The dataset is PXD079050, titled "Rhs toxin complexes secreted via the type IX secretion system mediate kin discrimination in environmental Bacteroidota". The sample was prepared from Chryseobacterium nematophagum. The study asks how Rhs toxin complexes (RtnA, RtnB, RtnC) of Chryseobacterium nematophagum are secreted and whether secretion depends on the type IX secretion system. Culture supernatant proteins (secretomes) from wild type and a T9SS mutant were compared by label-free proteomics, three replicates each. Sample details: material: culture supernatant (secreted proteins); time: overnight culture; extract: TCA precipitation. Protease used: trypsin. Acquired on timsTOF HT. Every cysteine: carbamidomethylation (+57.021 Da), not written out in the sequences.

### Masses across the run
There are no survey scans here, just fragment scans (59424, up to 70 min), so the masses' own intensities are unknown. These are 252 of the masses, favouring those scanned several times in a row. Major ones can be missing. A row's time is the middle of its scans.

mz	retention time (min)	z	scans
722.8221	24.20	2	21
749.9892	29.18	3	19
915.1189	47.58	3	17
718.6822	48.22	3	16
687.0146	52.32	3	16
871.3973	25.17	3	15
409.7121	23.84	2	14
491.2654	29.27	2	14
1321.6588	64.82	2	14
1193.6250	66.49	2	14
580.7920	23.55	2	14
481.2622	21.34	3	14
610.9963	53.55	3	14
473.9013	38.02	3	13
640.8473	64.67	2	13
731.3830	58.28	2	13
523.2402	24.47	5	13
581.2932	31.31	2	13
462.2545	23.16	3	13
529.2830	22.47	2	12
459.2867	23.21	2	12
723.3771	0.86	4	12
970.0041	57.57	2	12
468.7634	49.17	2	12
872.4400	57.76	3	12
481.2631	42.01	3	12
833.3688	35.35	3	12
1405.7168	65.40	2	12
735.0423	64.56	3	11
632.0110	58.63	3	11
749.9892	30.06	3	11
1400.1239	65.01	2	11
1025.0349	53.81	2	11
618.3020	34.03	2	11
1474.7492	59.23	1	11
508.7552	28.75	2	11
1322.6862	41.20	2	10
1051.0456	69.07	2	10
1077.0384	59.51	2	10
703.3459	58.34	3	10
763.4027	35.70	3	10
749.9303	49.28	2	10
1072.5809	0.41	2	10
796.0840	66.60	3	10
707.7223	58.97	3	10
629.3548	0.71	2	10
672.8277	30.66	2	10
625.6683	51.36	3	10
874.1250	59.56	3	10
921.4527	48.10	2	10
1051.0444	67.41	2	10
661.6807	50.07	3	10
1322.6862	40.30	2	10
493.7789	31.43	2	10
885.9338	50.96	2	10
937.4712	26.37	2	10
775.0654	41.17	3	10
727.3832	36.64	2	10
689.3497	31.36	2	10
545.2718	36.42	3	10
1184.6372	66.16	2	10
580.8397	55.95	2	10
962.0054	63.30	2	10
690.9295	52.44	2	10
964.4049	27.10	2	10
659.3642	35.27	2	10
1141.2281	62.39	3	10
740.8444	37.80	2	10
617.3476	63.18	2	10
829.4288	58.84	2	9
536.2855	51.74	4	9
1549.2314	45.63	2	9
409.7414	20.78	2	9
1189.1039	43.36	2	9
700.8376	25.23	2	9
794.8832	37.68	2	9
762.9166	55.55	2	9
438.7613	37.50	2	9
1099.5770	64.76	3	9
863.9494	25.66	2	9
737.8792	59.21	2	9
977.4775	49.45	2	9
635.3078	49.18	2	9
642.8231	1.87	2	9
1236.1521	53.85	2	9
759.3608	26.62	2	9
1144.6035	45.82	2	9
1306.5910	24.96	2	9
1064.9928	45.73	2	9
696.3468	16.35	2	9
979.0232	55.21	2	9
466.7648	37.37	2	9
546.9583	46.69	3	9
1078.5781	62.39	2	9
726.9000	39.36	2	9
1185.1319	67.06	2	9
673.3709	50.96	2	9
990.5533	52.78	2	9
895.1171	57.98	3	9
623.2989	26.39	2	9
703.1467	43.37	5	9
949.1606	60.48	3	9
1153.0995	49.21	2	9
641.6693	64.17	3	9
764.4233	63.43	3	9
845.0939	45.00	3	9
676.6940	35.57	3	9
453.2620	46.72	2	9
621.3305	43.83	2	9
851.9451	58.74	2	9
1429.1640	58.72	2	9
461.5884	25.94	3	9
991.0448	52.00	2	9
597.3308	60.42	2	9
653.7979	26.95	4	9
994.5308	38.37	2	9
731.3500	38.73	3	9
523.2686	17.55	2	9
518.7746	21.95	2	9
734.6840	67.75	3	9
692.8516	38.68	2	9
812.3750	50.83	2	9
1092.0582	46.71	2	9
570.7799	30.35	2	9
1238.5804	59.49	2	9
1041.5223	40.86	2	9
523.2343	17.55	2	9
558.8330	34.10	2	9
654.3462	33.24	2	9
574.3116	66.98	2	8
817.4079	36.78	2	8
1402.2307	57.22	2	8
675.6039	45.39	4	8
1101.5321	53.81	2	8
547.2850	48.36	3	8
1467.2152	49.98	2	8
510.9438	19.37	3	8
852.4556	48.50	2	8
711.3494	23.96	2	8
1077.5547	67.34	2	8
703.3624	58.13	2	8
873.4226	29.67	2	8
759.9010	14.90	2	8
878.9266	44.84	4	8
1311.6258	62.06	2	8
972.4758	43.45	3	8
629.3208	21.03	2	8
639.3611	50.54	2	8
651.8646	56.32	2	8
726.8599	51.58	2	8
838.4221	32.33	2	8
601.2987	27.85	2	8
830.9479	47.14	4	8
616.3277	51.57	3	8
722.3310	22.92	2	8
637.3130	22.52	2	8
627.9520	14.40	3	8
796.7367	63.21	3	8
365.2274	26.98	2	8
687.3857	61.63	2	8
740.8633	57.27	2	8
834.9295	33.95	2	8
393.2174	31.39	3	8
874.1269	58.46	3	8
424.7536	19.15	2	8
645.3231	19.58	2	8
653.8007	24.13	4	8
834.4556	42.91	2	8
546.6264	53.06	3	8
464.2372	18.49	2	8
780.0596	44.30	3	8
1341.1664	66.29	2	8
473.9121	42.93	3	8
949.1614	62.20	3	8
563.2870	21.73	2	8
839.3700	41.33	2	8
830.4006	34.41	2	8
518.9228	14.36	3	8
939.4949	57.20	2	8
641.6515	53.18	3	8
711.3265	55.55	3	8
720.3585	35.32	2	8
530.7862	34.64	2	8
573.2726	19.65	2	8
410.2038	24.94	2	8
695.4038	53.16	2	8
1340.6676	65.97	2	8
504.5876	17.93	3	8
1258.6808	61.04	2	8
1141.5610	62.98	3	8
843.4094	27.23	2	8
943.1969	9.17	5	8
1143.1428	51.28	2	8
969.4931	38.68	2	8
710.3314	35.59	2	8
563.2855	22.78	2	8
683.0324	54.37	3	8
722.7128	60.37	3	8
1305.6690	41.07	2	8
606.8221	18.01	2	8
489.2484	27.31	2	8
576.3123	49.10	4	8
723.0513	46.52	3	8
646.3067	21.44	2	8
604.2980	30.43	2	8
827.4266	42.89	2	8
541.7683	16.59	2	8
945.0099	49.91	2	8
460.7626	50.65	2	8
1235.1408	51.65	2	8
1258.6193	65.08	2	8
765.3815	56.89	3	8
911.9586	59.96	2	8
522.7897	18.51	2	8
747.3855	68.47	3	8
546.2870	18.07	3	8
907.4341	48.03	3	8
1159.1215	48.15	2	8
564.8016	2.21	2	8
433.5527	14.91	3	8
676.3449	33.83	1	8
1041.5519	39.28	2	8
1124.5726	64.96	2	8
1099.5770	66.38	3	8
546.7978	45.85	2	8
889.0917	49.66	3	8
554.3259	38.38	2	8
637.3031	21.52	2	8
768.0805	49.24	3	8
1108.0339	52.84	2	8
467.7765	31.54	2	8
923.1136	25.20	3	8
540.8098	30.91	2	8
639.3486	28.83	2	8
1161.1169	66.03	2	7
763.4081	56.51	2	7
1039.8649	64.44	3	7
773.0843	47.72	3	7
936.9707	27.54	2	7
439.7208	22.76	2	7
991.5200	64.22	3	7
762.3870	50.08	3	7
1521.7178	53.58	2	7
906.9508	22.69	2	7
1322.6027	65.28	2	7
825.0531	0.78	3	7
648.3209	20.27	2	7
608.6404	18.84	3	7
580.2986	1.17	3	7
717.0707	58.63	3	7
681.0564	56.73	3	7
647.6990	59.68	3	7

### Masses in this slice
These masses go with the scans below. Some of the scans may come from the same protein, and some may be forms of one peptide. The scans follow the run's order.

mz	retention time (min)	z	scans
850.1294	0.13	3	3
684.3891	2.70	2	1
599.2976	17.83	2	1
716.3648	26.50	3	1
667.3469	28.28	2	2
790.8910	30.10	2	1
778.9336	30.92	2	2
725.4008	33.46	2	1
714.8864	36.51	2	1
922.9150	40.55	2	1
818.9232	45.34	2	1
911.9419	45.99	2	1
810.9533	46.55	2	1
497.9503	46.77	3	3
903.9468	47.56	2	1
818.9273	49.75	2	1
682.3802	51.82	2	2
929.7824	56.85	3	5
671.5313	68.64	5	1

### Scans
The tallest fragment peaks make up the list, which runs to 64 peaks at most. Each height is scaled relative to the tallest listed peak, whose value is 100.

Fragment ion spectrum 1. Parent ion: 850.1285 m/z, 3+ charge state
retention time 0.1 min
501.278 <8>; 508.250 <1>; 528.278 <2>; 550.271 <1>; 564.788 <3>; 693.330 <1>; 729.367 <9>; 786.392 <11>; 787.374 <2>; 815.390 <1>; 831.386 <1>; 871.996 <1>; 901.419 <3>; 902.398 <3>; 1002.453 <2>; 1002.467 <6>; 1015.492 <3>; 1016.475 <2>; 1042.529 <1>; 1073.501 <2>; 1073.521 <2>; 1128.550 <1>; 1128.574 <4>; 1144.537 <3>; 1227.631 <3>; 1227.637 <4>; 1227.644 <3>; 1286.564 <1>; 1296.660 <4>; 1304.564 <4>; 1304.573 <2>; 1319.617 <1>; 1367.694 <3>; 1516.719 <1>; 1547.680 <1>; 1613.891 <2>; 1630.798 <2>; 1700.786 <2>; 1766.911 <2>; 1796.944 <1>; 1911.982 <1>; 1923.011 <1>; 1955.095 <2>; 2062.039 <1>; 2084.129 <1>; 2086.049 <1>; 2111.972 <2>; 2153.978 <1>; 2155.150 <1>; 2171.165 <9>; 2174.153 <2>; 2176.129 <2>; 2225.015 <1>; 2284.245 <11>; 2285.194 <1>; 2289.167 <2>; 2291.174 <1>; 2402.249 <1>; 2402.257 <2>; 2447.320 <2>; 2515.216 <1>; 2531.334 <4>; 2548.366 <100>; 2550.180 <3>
What it could be: {"TYISENVKVEGELRSEVQLNIK": 0.90}
Protein: Small ribosomal subunit protein uS13 (rpsM, A0A3M7LHV1)
Fragment annotation: y14 (1613.891); y17 (1955.095); b18 (2062.039); y18 (2084.129); y19 (2171.165); y20 (2284.245); b20 (2289.167); b21 (2402.257); y21 (2447.320); precursor (2548.366)

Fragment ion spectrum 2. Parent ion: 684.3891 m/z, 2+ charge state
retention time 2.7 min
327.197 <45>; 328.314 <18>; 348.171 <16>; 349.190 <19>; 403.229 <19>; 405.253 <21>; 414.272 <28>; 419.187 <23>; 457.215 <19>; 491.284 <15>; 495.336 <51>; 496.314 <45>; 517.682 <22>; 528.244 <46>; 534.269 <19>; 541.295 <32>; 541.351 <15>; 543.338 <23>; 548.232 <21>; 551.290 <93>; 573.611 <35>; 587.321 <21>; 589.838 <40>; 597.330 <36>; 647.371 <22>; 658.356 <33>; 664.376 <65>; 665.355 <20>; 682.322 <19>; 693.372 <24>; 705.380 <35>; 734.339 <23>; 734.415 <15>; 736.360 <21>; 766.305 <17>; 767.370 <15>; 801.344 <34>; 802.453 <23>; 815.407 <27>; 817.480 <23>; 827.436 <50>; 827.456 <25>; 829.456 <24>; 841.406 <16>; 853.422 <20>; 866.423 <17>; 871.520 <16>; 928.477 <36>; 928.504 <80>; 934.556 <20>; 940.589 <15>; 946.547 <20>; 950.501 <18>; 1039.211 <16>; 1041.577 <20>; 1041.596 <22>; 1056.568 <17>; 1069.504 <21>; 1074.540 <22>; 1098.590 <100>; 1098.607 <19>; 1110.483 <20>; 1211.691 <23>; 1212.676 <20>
What it could be: {"GVIGLTYIYGVGR": 0.99}
Protein: Small ribosomal subunit protein uS13 (rpsM, A0A3M7LHV1)
Fragment annotation: b4 (327.197); LTYI internal (491.284); y5-NH3 (534.269); y10-NH3++ (541.295); y5 (551.290); y11-H2O++ (597.330); y12-NH3++ (647.371); y6 (664.376); b8 (817.480); y7 (827.436); y8 (928.477); y9 (1041.577); y10 (1098.590); y11 (1211.691)

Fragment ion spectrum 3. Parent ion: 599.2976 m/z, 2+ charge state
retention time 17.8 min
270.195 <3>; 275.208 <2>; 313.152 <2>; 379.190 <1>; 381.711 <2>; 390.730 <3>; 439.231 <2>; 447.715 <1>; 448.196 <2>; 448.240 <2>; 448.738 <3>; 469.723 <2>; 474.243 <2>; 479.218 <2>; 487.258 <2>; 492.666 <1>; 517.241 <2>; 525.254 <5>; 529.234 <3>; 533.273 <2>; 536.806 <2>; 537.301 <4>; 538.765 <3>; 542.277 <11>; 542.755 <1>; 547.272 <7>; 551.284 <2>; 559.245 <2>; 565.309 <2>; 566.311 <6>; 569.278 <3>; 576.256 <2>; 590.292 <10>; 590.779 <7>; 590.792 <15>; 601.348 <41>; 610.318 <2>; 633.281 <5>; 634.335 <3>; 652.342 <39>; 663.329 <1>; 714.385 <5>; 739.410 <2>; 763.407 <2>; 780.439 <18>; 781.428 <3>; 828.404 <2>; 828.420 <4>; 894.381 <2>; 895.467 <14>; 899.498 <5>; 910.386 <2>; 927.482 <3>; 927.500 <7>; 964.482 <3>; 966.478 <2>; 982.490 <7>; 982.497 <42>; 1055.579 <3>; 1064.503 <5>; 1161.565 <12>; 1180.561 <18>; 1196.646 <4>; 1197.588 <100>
What it could be: {"NTSDKSYNIR": 0.99}
Protein: DUF4352 domain-containing protein (D1632_07975, A0A3M7LBH6)
Fragment annotation: y2-H2O (270.195); y6-H2O++ (381.711); y7-H2O++ (439.231); y7++ (448.240); b5-NH3 (529.234); y9-H2O++ (533.273); y9++ (542.277); y4 (565.309); precursor-H2O++ (590.292); precursor-NH3++ (590.779); b6 (633.281); y5-H2O (634.335); y5 (652.342); y6-NH3 (763.407); y6 (780.439); y7 (895.467); b8 (910.386); y8-H2O (964.482); y8 (982.497); precursor (1197.588)

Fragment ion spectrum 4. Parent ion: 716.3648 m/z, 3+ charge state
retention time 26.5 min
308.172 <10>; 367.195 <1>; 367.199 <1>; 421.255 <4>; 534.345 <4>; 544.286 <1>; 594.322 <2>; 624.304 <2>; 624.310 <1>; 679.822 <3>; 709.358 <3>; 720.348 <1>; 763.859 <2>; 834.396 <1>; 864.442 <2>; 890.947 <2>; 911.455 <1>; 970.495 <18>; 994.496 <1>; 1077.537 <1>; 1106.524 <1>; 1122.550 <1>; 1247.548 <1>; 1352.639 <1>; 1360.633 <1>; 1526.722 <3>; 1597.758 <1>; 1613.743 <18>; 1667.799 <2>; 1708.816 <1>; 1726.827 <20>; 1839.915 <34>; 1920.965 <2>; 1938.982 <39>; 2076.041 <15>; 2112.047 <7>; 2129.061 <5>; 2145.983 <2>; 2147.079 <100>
What it could be: {"AHVLISSSTQEERDNLYGK": 0.99}
Protein: NAD-dependent epimerase/dehydratase family protein (D1632_06615, A0A3M7L951)
Fragment annotation: b3 (308.172); y3 (367.199); b4 (421.255); b5 (534.345); y5 (594.322); y6 (709.358); y12++ (720.348); y13++ (763.859); b15++ (834.396); b16++ (890.947); y16-H2O++ (911.455); y8 (994.496); y9-NH3 (1106.524); y11 (1352.639); y13 (1526.722); y14 (1613.743); b15 (1667.799); y15-H2O (1708.816); y15 (1726.827); y16 (1839.915); y17-H2O (1920.965); y17 (1938.982); y18 (2076.041); precursor (2147.079)

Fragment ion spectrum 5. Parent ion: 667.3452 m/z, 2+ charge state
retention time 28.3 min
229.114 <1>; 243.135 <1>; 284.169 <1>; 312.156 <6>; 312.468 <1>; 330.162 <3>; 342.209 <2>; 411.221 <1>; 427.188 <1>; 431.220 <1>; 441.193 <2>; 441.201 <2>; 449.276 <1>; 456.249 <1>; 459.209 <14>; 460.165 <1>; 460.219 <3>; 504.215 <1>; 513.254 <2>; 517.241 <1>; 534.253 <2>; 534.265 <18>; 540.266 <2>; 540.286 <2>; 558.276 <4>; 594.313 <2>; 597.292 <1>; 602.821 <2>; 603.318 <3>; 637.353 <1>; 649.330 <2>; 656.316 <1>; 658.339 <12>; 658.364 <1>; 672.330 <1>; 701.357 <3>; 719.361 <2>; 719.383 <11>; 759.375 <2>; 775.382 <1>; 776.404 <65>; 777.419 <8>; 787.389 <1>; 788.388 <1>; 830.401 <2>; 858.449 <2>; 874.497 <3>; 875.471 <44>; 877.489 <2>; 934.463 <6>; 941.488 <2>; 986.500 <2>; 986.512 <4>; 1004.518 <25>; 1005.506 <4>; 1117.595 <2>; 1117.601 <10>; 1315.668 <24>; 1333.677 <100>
What it could be: {"ESIEVGGKPFDR": 0.99}
Protein: DUF4352 domain-containing protein (D1632_07975, A0A3M7LBH6)
Fragment annotation: IE internal (243.135); b3-H2O (312.156); b3 (330.162); b4-H2O (441.201); b4 (459.209); y4-NH3 (517.241); y4 (534.265); b5-H2O (540.266); b5 (558.276); y11-NH3++ (594.313); b6-H2O (597.292); y11++ (602.821); y11++ iso1 (603.318); precursor-H2O++ (658.339); y6 (719.383); y7-NH3 (759.375); y7 (776.404); y8-NH3 (858.449); y8 (875.471); y9-H2O (986.500); y9 (1004.518); y10 (1117.601); precursor (1333.677)

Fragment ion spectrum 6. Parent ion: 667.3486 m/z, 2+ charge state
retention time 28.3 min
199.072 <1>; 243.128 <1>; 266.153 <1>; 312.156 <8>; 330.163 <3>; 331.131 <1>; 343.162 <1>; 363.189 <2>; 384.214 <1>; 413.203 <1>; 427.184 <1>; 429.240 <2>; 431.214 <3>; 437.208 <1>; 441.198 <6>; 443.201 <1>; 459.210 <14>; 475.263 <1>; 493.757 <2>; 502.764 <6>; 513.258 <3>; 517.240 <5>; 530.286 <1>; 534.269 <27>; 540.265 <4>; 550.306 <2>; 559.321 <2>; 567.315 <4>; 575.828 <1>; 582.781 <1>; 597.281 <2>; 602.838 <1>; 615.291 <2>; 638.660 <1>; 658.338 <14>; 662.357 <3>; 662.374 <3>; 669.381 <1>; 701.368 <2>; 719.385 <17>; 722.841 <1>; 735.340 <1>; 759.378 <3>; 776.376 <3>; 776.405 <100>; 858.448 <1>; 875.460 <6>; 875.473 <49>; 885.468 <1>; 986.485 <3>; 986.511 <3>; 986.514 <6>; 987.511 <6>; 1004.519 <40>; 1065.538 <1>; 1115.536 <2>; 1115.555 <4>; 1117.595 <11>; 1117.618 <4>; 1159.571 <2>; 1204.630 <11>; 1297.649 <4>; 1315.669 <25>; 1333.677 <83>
Same precursor as scan 5 and at about the same time. The peaks in common include scan 5's b3, b4, y4, y6, y7, y8, y9 and y10.
What it could be: {"ESIEVGGKPFDR": 0.99}
Protein: DUF4352 domain-containing protein (D1632_07975, A0A3M7LBH6)
Fragment annotation: b2-H2O (199.072); b3-H2O (312.156); b3 (330.163); EVGG internal (343.162); y8-H2O++ (429.240); a4 (431.214); y3 (437.208); b4-H2O (441.198); b4 (459.210); y9-H2O++ (493.757); y9++ (502.764); y4-NH3 (517.240); y4 (534.269); b5-H2O (540.265); y10-H2O++ (550.306); b6-H2O (597.281); b6 (615.291); precursor-H2O++ (658.338); y5 (662.357); y6-H2O (701.368); y6 (719.385); y7-NH3 (759.378); y7 (776.405); y8-NH3 (858.448); y8 (875.473); y9-H2O (986.511); y9 (1004.519); y10 (1117.595); b11 (1159.571); y11 (1204.630); precursor (1333.677)

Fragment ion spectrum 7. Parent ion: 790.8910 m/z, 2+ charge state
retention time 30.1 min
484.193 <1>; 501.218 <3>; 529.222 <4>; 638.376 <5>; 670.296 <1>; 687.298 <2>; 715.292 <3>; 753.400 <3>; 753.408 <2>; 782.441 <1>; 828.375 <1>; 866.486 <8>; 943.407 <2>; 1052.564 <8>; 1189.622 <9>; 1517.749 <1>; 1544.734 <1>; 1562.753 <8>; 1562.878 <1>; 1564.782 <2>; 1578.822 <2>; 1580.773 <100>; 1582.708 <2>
What it could be: {"GGNYHWIDNHLVR": 0.90}
Protein: Phosphoheptose isomerase (D1631_09230, A0A3M7TIQ9)
Fragment annotation: y5 (638.376); a6 (687.298); b6 (715.292); y6 (753.400); b7 (828.375); y7 (866.486); b8 (943.407); y8 (1052.564); y9 (1189.622); precursor (1580.773)

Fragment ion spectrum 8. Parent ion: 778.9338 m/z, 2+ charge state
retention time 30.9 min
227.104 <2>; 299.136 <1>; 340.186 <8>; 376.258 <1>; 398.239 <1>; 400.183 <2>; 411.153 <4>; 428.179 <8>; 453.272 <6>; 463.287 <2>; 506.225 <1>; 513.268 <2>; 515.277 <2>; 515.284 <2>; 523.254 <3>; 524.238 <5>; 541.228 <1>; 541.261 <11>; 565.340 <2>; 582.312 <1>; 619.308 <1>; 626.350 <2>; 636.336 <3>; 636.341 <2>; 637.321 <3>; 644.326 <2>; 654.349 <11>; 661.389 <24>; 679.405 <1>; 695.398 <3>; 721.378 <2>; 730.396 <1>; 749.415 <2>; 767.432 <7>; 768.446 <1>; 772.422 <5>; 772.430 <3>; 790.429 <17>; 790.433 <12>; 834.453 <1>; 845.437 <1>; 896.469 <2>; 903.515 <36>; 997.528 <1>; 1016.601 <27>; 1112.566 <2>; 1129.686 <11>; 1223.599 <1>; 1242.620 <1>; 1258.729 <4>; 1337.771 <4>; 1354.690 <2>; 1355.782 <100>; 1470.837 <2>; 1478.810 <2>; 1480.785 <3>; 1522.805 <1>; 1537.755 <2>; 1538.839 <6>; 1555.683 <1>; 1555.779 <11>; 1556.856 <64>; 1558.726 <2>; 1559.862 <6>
What it could be: {"SNPELLIEPTSTKK": 0.99}
Protein: NAD-dependent epimerase/dehydratase family protein (D1632_06615, A0A3M7L951)
Fragment annotation: PE internal (227.104); b3 (299.136); PEL internal (340.186); y3 (376.258); a4 (400.183); b4-NH3 (411.153); b4 (428.179); PELL internal (453.272); y4 (463.287); a5 (513.268); PTSTK internal (515.284); b5-H2O (523.254); b5-NH3 (524.238); b5 (541.261); y10++ (565.340); a6 (626.350); b6-H2O (636.336); b6-NH3 (637.321); b6 (654.349); y6 (661.389); PELLIE internal (695.398); b7-H2O (749.415); b7 (767.432); y7-H2O (772.422); y7 (790.429); b8 (896.469); y8 (903.515); y9 (1016.601); y10 (1129.686); y11 (1258.729); y12-H2O (1337.771); y12 (1355.782); precursor (1556.856)

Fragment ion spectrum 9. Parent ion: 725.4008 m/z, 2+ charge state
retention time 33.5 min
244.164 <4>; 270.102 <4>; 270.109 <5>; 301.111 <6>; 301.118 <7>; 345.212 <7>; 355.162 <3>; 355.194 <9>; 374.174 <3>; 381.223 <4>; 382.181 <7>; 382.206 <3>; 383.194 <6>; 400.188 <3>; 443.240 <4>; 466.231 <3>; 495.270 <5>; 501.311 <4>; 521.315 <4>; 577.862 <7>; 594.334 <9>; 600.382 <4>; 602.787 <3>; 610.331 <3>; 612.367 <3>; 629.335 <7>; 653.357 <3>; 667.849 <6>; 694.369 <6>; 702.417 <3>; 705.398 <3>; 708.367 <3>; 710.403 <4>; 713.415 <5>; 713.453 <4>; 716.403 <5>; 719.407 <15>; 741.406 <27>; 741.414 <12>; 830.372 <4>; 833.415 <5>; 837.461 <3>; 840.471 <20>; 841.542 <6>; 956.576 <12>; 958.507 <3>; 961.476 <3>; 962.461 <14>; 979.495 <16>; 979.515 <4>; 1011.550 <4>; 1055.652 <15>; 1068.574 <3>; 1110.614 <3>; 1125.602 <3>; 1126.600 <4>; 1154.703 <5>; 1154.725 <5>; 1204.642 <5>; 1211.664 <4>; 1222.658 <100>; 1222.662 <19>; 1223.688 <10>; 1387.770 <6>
What it could be: {"VQPGDIVFVNHPK": 0.99}
Protein: UDP-3-O-(3-hydroxymyristoyl)glucosamine N-acyltransferase (D1632_06760, A0A3M7LAV7)
Fragment annotation: y2 (244.164); PGD internal (270.109); y3 (381.223); b4 (382.206); PGDI internal (383.194); y4 (495.270); y5 (594.334); b6 (610.331); precursor-H2O++ (716.403); y6 (741.406); y7 (840.471); y9 (1068.574); y10 (1125.602); y10 iso1 (1126.600); y11-H2O (1204.642); y11 (1222.658)

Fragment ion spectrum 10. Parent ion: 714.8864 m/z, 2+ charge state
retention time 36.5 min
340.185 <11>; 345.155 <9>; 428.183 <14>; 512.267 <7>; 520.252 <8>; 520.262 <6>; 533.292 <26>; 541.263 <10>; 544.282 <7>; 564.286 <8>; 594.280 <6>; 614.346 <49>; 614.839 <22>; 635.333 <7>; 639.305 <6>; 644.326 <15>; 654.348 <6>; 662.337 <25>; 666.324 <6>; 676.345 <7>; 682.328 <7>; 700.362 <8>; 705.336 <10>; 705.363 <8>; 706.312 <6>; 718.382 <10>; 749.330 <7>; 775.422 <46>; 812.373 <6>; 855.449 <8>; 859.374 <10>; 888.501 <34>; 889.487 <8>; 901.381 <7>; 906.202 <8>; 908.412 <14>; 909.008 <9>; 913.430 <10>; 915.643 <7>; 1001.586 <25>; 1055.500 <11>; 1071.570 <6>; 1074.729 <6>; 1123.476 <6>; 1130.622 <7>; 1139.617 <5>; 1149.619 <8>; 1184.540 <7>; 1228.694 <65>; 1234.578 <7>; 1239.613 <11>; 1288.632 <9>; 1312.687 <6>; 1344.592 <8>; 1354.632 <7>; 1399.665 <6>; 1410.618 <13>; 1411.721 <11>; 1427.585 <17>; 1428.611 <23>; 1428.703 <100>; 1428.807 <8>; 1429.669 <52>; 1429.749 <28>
Compared with scan 8, the neutral mass is about 128.09 Da lighter. Recurring here: scan 8's b4, b5 and b6. Moved by the same mass: scan 8's y6 to 533.292 (y5 here), y7 to 662.337 (y6 here), y8 to 775.422 (y7 here), y9 to 888.501 (y8 here), y10 to 1001.586 (y9 here).
What it could be: {"SNPELLIEPTSTK": 0.99}
Protein: NAD-dependent epimerase/dehydratase family protein (D1632_06615, A0A3M7L951)
Fragment annotation: PEL internal (340.185); b4 (428.183); y5 (533.292); b5 (541.263); y11++ (614.346); y6-H2O (644.326); b6 (654.348); y6 (662.337); y7 (775.422); y8 (888.501); y9 (1001.586); y10 (1130.622)

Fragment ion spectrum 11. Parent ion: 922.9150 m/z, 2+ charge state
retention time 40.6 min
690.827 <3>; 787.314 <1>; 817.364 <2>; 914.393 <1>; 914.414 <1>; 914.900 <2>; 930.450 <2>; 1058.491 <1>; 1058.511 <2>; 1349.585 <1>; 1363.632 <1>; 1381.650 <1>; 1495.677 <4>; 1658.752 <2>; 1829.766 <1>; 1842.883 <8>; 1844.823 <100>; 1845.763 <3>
What it could be: {"WYDQGHQICFFTSR": 0.90}
Protein: Phosphoheptose isomerase (D1631_09230, A0A3M7TIQ9)
Fragment annotation: y11++ (690.827); b6 (787.314); y6 (817.364); precursor-NH3++ (914.393); precursor-NH3++ iso1 (914.900); y7 (930.450); y8 (1058.511); y11-NH3 (1363.632); y12 (1495.677); y13 (1658.752); precursor (1844.823)

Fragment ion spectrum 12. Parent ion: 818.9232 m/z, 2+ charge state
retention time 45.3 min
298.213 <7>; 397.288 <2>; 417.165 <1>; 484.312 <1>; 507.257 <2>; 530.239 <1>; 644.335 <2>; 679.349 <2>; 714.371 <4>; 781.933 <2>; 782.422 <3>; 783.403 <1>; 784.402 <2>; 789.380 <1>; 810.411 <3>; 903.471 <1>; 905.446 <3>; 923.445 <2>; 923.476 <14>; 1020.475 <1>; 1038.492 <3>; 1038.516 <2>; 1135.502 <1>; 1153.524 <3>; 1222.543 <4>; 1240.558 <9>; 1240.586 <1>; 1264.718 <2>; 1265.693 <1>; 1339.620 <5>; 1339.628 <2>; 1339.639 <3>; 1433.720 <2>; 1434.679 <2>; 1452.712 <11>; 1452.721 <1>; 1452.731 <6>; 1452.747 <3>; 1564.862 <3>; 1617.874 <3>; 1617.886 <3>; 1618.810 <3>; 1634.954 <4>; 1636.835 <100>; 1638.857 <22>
What it could be: {"ALLVSDDPFRDFNK": 0.99}
Protein: UDP-3-O-(3-hydroxymyristoyl)glucosamine N-acyltransferase (D1632_06760, A0A3M7LAV7)
Fragment annotation: b3 (298.213); b4 (397.288); VSDD internal (417.165); b5 (484.312); y5 (679.349); b7 (714.371); y13++ (783.403); precursor-NH3++ (810.411); y7 (923.476); y8-H2O (1020.475); y8 (1038.492); y9-H2O (1135.502); y9 (1153.524); y10-H2O (1222.543); y10 (1240.558); y11 (1339.628); y12 (1452.712); precursor (1636.835)

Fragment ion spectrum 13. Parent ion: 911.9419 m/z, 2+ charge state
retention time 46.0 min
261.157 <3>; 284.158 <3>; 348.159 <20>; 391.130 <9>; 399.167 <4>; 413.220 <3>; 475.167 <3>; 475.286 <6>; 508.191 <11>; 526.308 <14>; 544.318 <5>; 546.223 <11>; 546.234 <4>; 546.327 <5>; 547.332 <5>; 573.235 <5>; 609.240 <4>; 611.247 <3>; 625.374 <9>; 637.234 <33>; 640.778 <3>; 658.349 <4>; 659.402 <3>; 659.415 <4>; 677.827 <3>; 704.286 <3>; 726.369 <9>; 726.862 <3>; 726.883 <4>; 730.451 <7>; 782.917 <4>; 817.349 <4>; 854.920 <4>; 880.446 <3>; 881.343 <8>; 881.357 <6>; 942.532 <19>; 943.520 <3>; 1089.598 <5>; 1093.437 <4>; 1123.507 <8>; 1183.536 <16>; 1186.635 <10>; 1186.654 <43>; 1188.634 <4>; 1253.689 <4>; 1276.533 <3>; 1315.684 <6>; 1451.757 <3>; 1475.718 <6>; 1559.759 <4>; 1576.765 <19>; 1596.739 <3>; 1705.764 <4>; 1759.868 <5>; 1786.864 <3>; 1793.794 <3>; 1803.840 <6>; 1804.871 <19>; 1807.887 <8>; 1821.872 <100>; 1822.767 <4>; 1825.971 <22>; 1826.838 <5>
What it could be: {"M[+15.9949]VTCEPFPDALATINK": 0.99}
Protein: Phosphoheptose isomerase (D1631_09230, A0A3M7TIQ9)
Fragment annotation: y2 (261.157); b3 (348.159); TCE internal (391.130); y4 (475.286); b4 (508.191); y5 (546.327); b5-CH4SO (573.235); a5 (609.240); b5 (637.234); y12++ (658.349); y6 (659.415); y7 (730.451); b7 (881.357); y9 (942.532); y10 (1089.598); b9 (1093.437); y11 (1186.654); y12 (1315.684); y13 (1475.718); y14-NH3 (1559.759); y14 (1576.765)

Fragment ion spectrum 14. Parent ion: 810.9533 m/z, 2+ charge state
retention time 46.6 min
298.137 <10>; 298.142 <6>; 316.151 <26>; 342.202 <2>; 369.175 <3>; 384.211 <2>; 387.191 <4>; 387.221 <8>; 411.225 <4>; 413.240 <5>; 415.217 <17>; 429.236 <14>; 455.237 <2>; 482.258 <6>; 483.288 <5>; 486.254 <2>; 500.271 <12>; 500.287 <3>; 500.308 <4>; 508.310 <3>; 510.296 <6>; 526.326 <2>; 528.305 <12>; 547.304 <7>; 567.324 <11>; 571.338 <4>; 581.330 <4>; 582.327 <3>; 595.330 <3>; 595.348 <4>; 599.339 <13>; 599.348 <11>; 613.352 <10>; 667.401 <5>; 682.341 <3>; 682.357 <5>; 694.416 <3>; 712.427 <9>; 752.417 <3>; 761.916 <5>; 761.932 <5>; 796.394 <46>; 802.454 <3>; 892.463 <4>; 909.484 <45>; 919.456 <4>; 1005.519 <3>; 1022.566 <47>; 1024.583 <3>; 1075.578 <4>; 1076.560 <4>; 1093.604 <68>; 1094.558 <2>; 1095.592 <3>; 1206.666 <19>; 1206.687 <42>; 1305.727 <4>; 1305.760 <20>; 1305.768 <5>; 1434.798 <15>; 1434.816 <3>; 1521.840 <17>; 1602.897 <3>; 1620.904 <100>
What it could be: {"VSEVLALLNDYKTR": 0.99}
Protein: NAD-dependent epimerase/dehydratase family protein (D1632_06615, A0A3M7L951)
Fragment annotation: b3-H2O (298.142); b3 (316.151); EVL internal (342.202); EVLA internal (413.240); b4 (415.217); SEVL internal (429.236); y7++ (455.237); a5 (500.308); b5-H2O (510.296); b5 (528.305); y9++ (547.304); y4 (567.324); b6-H2O (581.330); y10-NH3++ (595.330); b6 (599.339); y5 (682.357); b7-H2O (694.416); b7 (712.427); y13-H2O++ (752.417); y6 (796.394); precursor-NH3++ (802.454); y7-NH3 (892.463); y7 (909.484); y8 (1022.566); y9-H2O (1075.578); y9-NH3 (1076.560); y9 (1093.604); y10 (1206.687); y11 (1305.760); y12 (1434.798); y13 (1521.840); precursor (1620.904)

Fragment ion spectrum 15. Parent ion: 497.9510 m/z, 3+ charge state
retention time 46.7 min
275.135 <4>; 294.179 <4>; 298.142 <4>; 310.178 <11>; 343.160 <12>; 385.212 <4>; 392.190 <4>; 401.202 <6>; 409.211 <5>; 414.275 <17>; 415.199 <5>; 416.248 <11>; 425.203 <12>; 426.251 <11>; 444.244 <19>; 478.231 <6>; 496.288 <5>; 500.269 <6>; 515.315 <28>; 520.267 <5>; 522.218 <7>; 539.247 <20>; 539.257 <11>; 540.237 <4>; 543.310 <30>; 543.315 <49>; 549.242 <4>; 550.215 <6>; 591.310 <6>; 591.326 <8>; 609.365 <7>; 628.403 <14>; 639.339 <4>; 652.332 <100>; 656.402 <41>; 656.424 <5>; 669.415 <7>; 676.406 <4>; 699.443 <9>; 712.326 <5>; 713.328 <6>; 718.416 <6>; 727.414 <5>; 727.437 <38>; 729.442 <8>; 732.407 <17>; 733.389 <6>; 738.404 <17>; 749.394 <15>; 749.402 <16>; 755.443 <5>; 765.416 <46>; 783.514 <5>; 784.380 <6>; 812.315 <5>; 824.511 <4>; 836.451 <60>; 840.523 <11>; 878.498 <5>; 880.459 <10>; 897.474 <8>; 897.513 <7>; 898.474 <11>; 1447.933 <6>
What it could be: {"KVSEVLALLNDYK": 0.99}
Protein: NAD-dependent epimerase/dehydratase family protein (D1632_06615, A0A3M7L951)
Fragment annotation: y2 (310.178); LND internal (343.160); y3 (425.203); b4 (444.244); y4-NH3 (522.218); y4 (539.247); b5 (543.315); a6 (628.403); y5 (652.332); b6 (656.402); a7 (699.443); b7 (727.437); y6 (765.416); y7 (836.451); b8 (840.523)

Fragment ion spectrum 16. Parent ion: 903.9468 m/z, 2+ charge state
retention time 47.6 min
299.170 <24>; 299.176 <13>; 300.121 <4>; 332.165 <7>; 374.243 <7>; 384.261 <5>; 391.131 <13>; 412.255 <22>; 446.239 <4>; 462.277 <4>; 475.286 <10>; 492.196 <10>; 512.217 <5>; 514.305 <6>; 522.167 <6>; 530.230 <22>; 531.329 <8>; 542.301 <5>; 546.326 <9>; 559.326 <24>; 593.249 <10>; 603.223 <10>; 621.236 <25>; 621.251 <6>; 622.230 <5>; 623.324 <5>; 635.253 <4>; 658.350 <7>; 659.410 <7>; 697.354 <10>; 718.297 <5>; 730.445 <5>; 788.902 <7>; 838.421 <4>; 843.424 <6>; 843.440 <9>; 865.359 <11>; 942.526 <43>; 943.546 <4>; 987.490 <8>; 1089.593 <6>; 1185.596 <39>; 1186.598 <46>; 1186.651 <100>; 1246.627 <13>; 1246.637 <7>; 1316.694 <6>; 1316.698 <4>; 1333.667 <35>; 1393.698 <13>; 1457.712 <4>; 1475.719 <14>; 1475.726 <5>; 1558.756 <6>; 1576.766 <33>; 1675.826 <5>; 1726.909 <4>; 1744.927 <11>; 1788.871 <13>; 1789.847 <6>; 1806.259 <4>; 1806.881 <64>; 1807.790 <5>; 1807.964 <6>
Against scan 13, the neutral mass is about 15.99 Da lighter. Recurring here: that scan's y6, y7, y9, y10, y11, y12++, y13 and y14. Shifted by that mass: that scan's b3 to 332.165, b4 to 492.196, b5 to 621.236, b7 to 865.359.
What it could be: {"MVTCEPFPDALATINK": 0.99}
Protein: Phosphoheptose isomerase (D1631_09230, A0A3M7TIQ9)
Fragment annotation: b3 (332.165); y3 (374.243); TCE internal (391.131); y4 (475.286); b4 (492.196); y5 (546.326); b5-H2O (603.223); b5 (621.236); y12++ (658.350); y6 (659.410); b6 (718.297); y7 (730.445); y15++ (838.421); b7 (865.359); y9 (942.526); y10 (1089.593); y11 (1186.651); y13-H2O (1457.712); y13 (1475.719); y14-H2O (1558.756); y14 (1576.766); y15 (1675.826); precursor (1806.881)

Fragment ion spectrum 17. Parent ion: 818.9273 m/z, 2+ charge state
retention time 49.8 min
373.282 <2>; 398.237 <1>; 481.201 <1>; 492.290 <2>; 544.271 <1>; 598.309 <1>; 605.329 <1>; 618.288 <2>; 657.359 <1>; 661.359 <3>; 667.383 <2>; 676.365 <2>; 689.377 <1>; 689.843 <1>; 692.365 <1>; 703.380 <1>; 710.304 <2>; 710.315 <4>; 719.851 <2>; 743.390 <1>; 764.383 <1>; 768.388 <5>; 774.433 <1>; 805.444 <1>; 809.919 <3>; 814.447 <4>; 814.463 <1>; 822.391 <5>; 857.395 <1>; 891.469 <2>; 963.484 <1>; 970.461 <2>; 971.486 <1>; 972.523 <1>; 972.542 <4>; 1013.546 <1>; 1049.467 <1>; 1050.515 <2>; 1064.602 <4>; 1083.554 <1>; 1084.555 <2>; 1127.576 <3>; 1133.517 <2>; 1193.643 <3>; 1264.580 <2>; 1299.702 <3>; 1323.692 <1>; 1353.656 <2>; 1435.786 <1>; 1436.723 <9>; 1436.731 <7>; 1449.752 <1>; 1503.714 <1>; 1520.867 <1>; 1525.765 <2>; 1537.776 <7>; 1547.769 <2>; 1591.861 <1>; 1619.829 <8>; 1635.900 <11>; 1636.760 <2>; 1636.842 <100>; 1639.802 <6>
What it could be: {"VTNEEHIFYMLLK": 0.99}
Protein: TerB family tellurite resistance protein (D1632_13860, A0A3M7L9H7)
Fragment annotation: y3 (373.282); y5 (667.383); b6 (710.315); precursor-H2O++ (809.919); y6 (814.447); b8 (970.461); y8 (1064.602); b9 (1133.517); y9 (1193.643); b10 (1264.580); y11 (1436.723); y12 (1537.776); precursor (1636.842)

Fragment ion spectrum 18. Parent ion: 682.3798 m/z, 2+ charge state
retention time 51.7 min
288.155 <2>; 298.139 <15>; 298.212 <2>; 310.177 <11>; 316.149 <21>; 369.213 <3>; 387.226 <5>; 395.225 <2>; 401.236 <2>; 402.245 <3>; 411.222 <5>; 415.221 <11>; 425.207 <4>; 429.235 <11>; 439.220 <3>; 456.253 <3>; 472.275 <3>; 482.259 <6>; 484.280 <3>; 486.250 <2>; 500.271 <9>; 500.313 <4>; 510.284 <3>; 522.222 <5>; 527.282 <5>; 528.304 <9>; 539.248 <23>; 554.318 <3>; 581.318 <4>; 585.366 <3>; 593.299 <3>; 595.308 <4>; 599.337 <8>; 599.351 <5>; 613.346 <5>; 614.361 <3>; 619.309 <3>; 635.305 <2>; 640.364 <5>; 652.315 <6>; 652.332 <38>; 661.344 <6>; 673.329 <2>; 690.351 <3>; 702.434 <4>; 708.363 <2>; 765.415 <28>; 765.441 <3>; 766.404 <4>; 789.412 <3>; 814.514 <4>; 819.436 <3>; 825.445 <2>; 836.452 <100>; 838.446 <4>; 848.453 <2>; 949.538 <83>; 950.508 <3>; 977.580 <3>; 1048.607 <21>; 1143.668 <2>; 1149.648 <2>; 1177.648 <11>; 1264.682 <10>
Relative to scan 15, this peptide measures about 128.09 Da lighter. Recurring here: scan 15's y2, y3, y4, y5, y6 and y7. Moved by the same mass: scan 15's b4 to 316.149 (b3 here), b5 to 415.221 (b4 here), b6 to 528.304 (b5 here), b7 to 599.337 (b6 here).
What it could be: {"VSEVLALLNDYK": 0.99}
Protein: NAD-dependent epimerase/dehydratase family protein (D1632_06615, A0A3M7L951)
Fragment annotation: a3 (288.155); b3-H2O (298.139); LAL internal (298.212); y2 (310.177); b3 (316.149); a4 (387.226); b4 (415.221); y3 (425.207); SEVL internal (429.235); a5 (500.313); y4-NH3 (522.222); b5 (528.304); y4 (539.248); b6 (599.337); y5-NH3 (635.305); y5 (652.332); y6 (765.415); y7 (836.452); y8 (949.538); y9 (1048.607); y10 (1177.648); y11 (1264.682)

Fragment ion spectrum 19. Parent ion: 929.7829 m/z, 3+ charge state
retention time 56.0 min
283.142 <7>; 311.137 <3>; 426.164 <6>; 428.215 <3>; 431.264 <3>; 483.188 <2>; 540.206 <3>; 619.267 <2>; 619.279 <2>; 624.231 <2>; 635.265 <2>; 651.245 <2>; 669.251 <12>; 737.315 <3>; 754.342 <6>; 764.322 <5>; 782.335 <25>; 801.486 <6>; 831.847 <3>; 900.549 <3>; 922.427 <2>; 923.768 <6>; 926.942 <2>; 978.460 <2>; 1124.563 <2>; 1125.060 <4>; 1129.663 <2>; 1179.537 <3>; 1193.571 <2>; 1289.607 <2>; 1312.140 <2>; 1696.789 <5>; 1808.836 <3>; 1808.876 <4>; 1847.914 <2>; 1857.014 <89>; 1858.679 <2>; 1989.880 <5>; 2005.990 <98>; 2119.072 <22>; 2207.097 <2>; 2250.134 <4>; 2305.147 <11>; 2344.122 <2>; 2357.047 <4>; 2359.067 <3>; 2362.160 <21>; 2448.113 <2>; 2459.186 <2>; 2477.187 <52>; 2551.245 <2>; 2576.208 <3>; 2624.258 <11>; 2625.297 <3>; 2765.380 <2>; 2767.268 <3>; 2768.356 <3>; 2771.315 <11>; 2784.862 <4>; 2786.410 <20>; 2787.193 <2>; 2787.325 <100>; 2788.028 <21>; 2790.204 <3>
What it could be: {"YFDGGEIPVLNNQFEHNLFNTYR": 0.90}
Protein: NAD-dependent epimerase/dehydratase family protein (D1632_06615, A0A3M7L951)
Fragment annotation: a2 (283.142); b2 (311.137); b3 (426.164); b4 (483.188); b5 (540.206); b6-H2O (651.245); b6 (669.251); a7 (754.342); b7-H2O (764.322); b7 (782.335); b16-NH3++ (922.427); precursor-H2O+++ (923.768); b9 (978.460); y18++ (1124.563); y18++ iso1 (1125.060); y9 (1193.571); y13 (1696.789); y16 (2005.990); y17 (2119.072); y19 (2305.147); y20 (2362.160); y21-H2O (2459.186); y21 (2477.187); y22 (2624.258); precursor (2787.325)

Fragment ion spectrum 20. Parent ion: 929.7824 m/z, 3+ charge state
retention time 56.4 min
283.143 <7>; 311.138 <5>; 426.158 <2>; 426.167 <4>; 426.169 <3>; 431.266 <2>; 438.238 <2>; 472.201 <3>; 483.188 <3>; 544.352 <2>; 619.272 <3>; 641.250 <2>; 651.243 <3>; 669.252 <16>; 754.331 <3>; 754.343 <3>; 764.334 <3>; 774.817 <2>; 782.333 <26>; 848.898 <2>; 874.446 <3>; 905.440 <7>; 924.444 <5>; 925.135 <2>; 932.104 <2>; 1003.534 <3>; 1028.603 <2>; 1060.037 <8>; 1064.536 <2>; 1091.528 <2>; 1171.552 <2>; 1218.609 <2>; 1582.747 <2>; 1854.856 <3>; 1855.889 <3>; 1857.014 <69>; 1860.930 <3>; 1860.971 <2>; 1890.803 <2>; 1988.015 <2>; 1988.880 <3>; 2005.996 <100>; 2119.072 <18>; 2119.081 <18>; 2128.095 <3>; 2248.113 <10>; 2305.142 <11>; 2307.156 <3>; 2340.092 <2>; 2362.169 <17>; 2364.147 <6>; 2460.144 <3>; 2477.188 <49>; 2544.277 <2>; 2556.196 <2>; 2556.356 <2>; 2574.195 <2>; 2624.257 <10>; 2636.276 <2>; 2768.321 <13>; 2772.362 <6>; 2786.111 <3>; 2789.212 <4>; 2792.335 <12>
Same precursor as scan 19 and at about the same time. Shared peaks include scan 19's b6, b7, y16, y17, y19, y20, y21 and y22.
What it could be: {"YFDGGEIPVLNNQFEHNLFNTYR": 0.99}
Protein: NAD-dependent epimerase/dehydratase family protein (D1632_06615, A0A3M7L951)
Fragment annotation: a2 (283.143); b2 (311.138); b3 (426.167); b4 (483.188); b6-H2O (651.243); b6 (669.252); a7 (754.343); b7-H2O (764.334); b7 (782.333); y13++ (848.898); y14++ (905.440); y17++ (1060.037); y8 (1064.536); b10 (1091.528); y12 (1582.747); y16 (2005.996); y17 (2119.072); y18 (2248.113); y19 (2305.142); y20 (2362.169); y21-NH3 (2460.144); y21 (2477.188); y22 (2624.257)

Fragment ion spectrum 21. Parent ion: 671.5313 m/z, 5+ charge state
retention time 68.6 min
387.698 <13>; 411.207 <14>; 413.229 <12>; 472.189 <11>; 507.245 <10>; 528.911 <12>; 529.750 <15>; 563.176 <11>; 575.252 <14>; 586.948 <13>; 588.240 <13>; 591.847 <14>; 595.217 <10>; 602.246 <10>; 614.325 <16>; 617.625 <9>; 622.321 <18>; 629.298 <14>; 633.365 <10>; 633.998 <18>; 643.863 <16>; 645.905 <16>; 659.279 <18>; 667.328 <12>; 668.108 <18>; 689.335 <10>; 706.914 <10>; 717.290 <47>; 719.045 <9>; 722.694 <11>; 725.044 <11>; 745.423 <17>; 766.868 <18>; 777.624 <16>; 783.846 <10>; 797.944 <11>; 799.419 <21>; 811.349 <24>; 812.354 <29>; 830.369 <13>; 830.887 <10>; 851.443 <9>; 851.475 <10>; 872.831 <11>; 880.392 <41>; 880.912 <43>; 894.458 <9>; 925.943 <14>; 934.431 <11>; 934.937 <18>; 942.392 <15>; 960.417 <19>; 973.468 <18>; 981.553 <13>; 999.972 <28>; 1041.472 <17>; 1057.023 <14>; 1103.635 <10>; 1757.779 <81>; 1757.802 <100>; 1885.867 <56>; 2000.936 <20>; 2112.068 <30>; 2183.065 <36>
What it could be: {"MNLDNELEVLALLQPEEWKDHFEFHTR": 0.90}
Protein: TerB family tellurite resistance protein (D1632_13860, A0A3M7L9H7)
Fragment annotation: y3 (413.229); b5 (588.240); y14+++ (629.298); y5 (689.335); b6 (717.290); b7-H2O (812.354); b7 (830.369); y12++ (830.887); y14-H2O++ (934.431); y14-NH3++ (934.937); b8-NH3 (942.392); y7 (973.468); y15++ (999.972); b9-NH3 (1041.472); y13 (1757.802); y14 (1885.867); y16 (2112.068); y17 (2183.065)

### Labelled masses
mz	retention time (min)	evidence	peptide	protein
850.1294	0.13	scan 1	TYISENVKVEGELRSEVQLNIK	rpsM
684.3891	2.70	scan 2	GVIGLTYIYGVGR	rpsM
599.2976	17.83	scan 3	NTSDKSYNIR	DUF4352 domain-containing protein (A0A3M7LBH6)
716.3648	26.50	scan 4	AHVLISSSTQEERDNLYGK	NAD-dependent epimerase/dehydratase family protein (A0A3M7L951)
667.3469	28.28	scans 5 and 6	ESIEVGGKPFDR	DUF4352 domain-containing protein (A0A3M7LBH6)
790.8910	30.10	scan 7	GGNYHWIDNHLVR	Phosphoheptose isomerase (A0A3M7TIQ9)
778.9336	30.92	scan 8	SNPELLIEPTSTKK	NAD-dependent epimerase/dehydratase family protein (A0A3M7L951)
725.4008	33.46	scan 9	VQPGDIVFVNHPK	UDP-3-O-(3-hydroxymyristoyl)glucosamine N-acyltransferase (A0A3M7LAV7)
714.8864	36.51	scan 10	SNPELLIEPTSTK	NAD-dependent epimerase/dehydratase family protein (A0A3M7L951)
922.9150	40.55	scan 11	WYDQGHQICFFTSR	Phosphoheptose isomerase (A0A3M7TIQ9)
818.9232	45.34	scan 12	ALLVSDDPFRDFNK	UDP-3-O-(3-hydroxymyristoyl)glucosamine N-acyltransferase (A0A3M7LAV7)
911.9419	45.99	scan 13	M[+15.9949]VTCEPFPDALATINK	Phosphoheptose isomerase (A0A3M7TIQ9)
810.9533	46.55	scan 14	VSEVLALLNDYKTR	NAD-dependent epimerase/dehydratase family protein (A0A3M7L951)
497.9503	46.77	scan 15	KVSEVLALLNDYK	NAD-dependent epimerase/dehydratase family protein (A0A3M7L951)
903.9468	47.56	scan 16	MVTCEPFPDALATINK	Phosphoheptose isomerase (A0A3M7TIQ9)
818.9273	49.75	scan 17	VTNEEHIFYMLLK	TerB family tellurite resistance protein (A0A3M7L9H7)
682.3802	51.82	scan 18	VSEVLALLNDYK	NAD-dependent epimerase/dehydratase family protein (A0A3M7L951)
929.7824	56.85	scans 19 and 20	YFDGGEIPVLNNQFEHNLFNTYR	NAD-dependent epimerase/dehydratase family protein (A0A3M7L951)
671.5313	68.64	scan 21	MNLDNELEVLALLQPEEWKDHFEFHTR	TerB family tellurite resistance protein (A0A3M7L9H7)

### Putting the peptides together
- Scans 1 and 2: 2 peptides of Small ribosomal subunit protein uS13 (rpsM, A0A3M7LHV1). These scans cover residues 15-27 and 58-79 of its 125 residues.
- Scans 3, 5 and 6: 2 peptides of DUF4352 domain-containing protein (D1632_07975, A0A3M7LBH6). These scans cover residues 45-56 and 65-74 of its 168 residues.
- Scans 4, 8, 10, 14, 15, 18, 19 and 20: 7 peptides of NAD-dependent epimerase/dehydratase family protein (D1632_06615, A0A3M7L951). These scans cover residues 96-114 and 197-247 of its 377 residues.
- Scans 7, 11, 13 and 16: 3 peptides of Phosphoheptose isomerase (D1631_09230, A0A3M7TIQ9). These scans cover residues 40-69 and 98-110 of its 134 residues.
- Scans 9 and 12: 2 peptides of UDP-3-O-(3-hydroxymyristoyl)glucosamine N-acyltransferase (D1632_06760, A0A3M7LAV7). These scans cover residues 37-49 and 75-88 of its 300 residues.
- Scans 17 and 21: 2 peptides of TerB family tellurite resistance protein (D1632_13860, A0A3M7L9H7). These scans cover residues 44-70 and 98-110 of its 116 residues.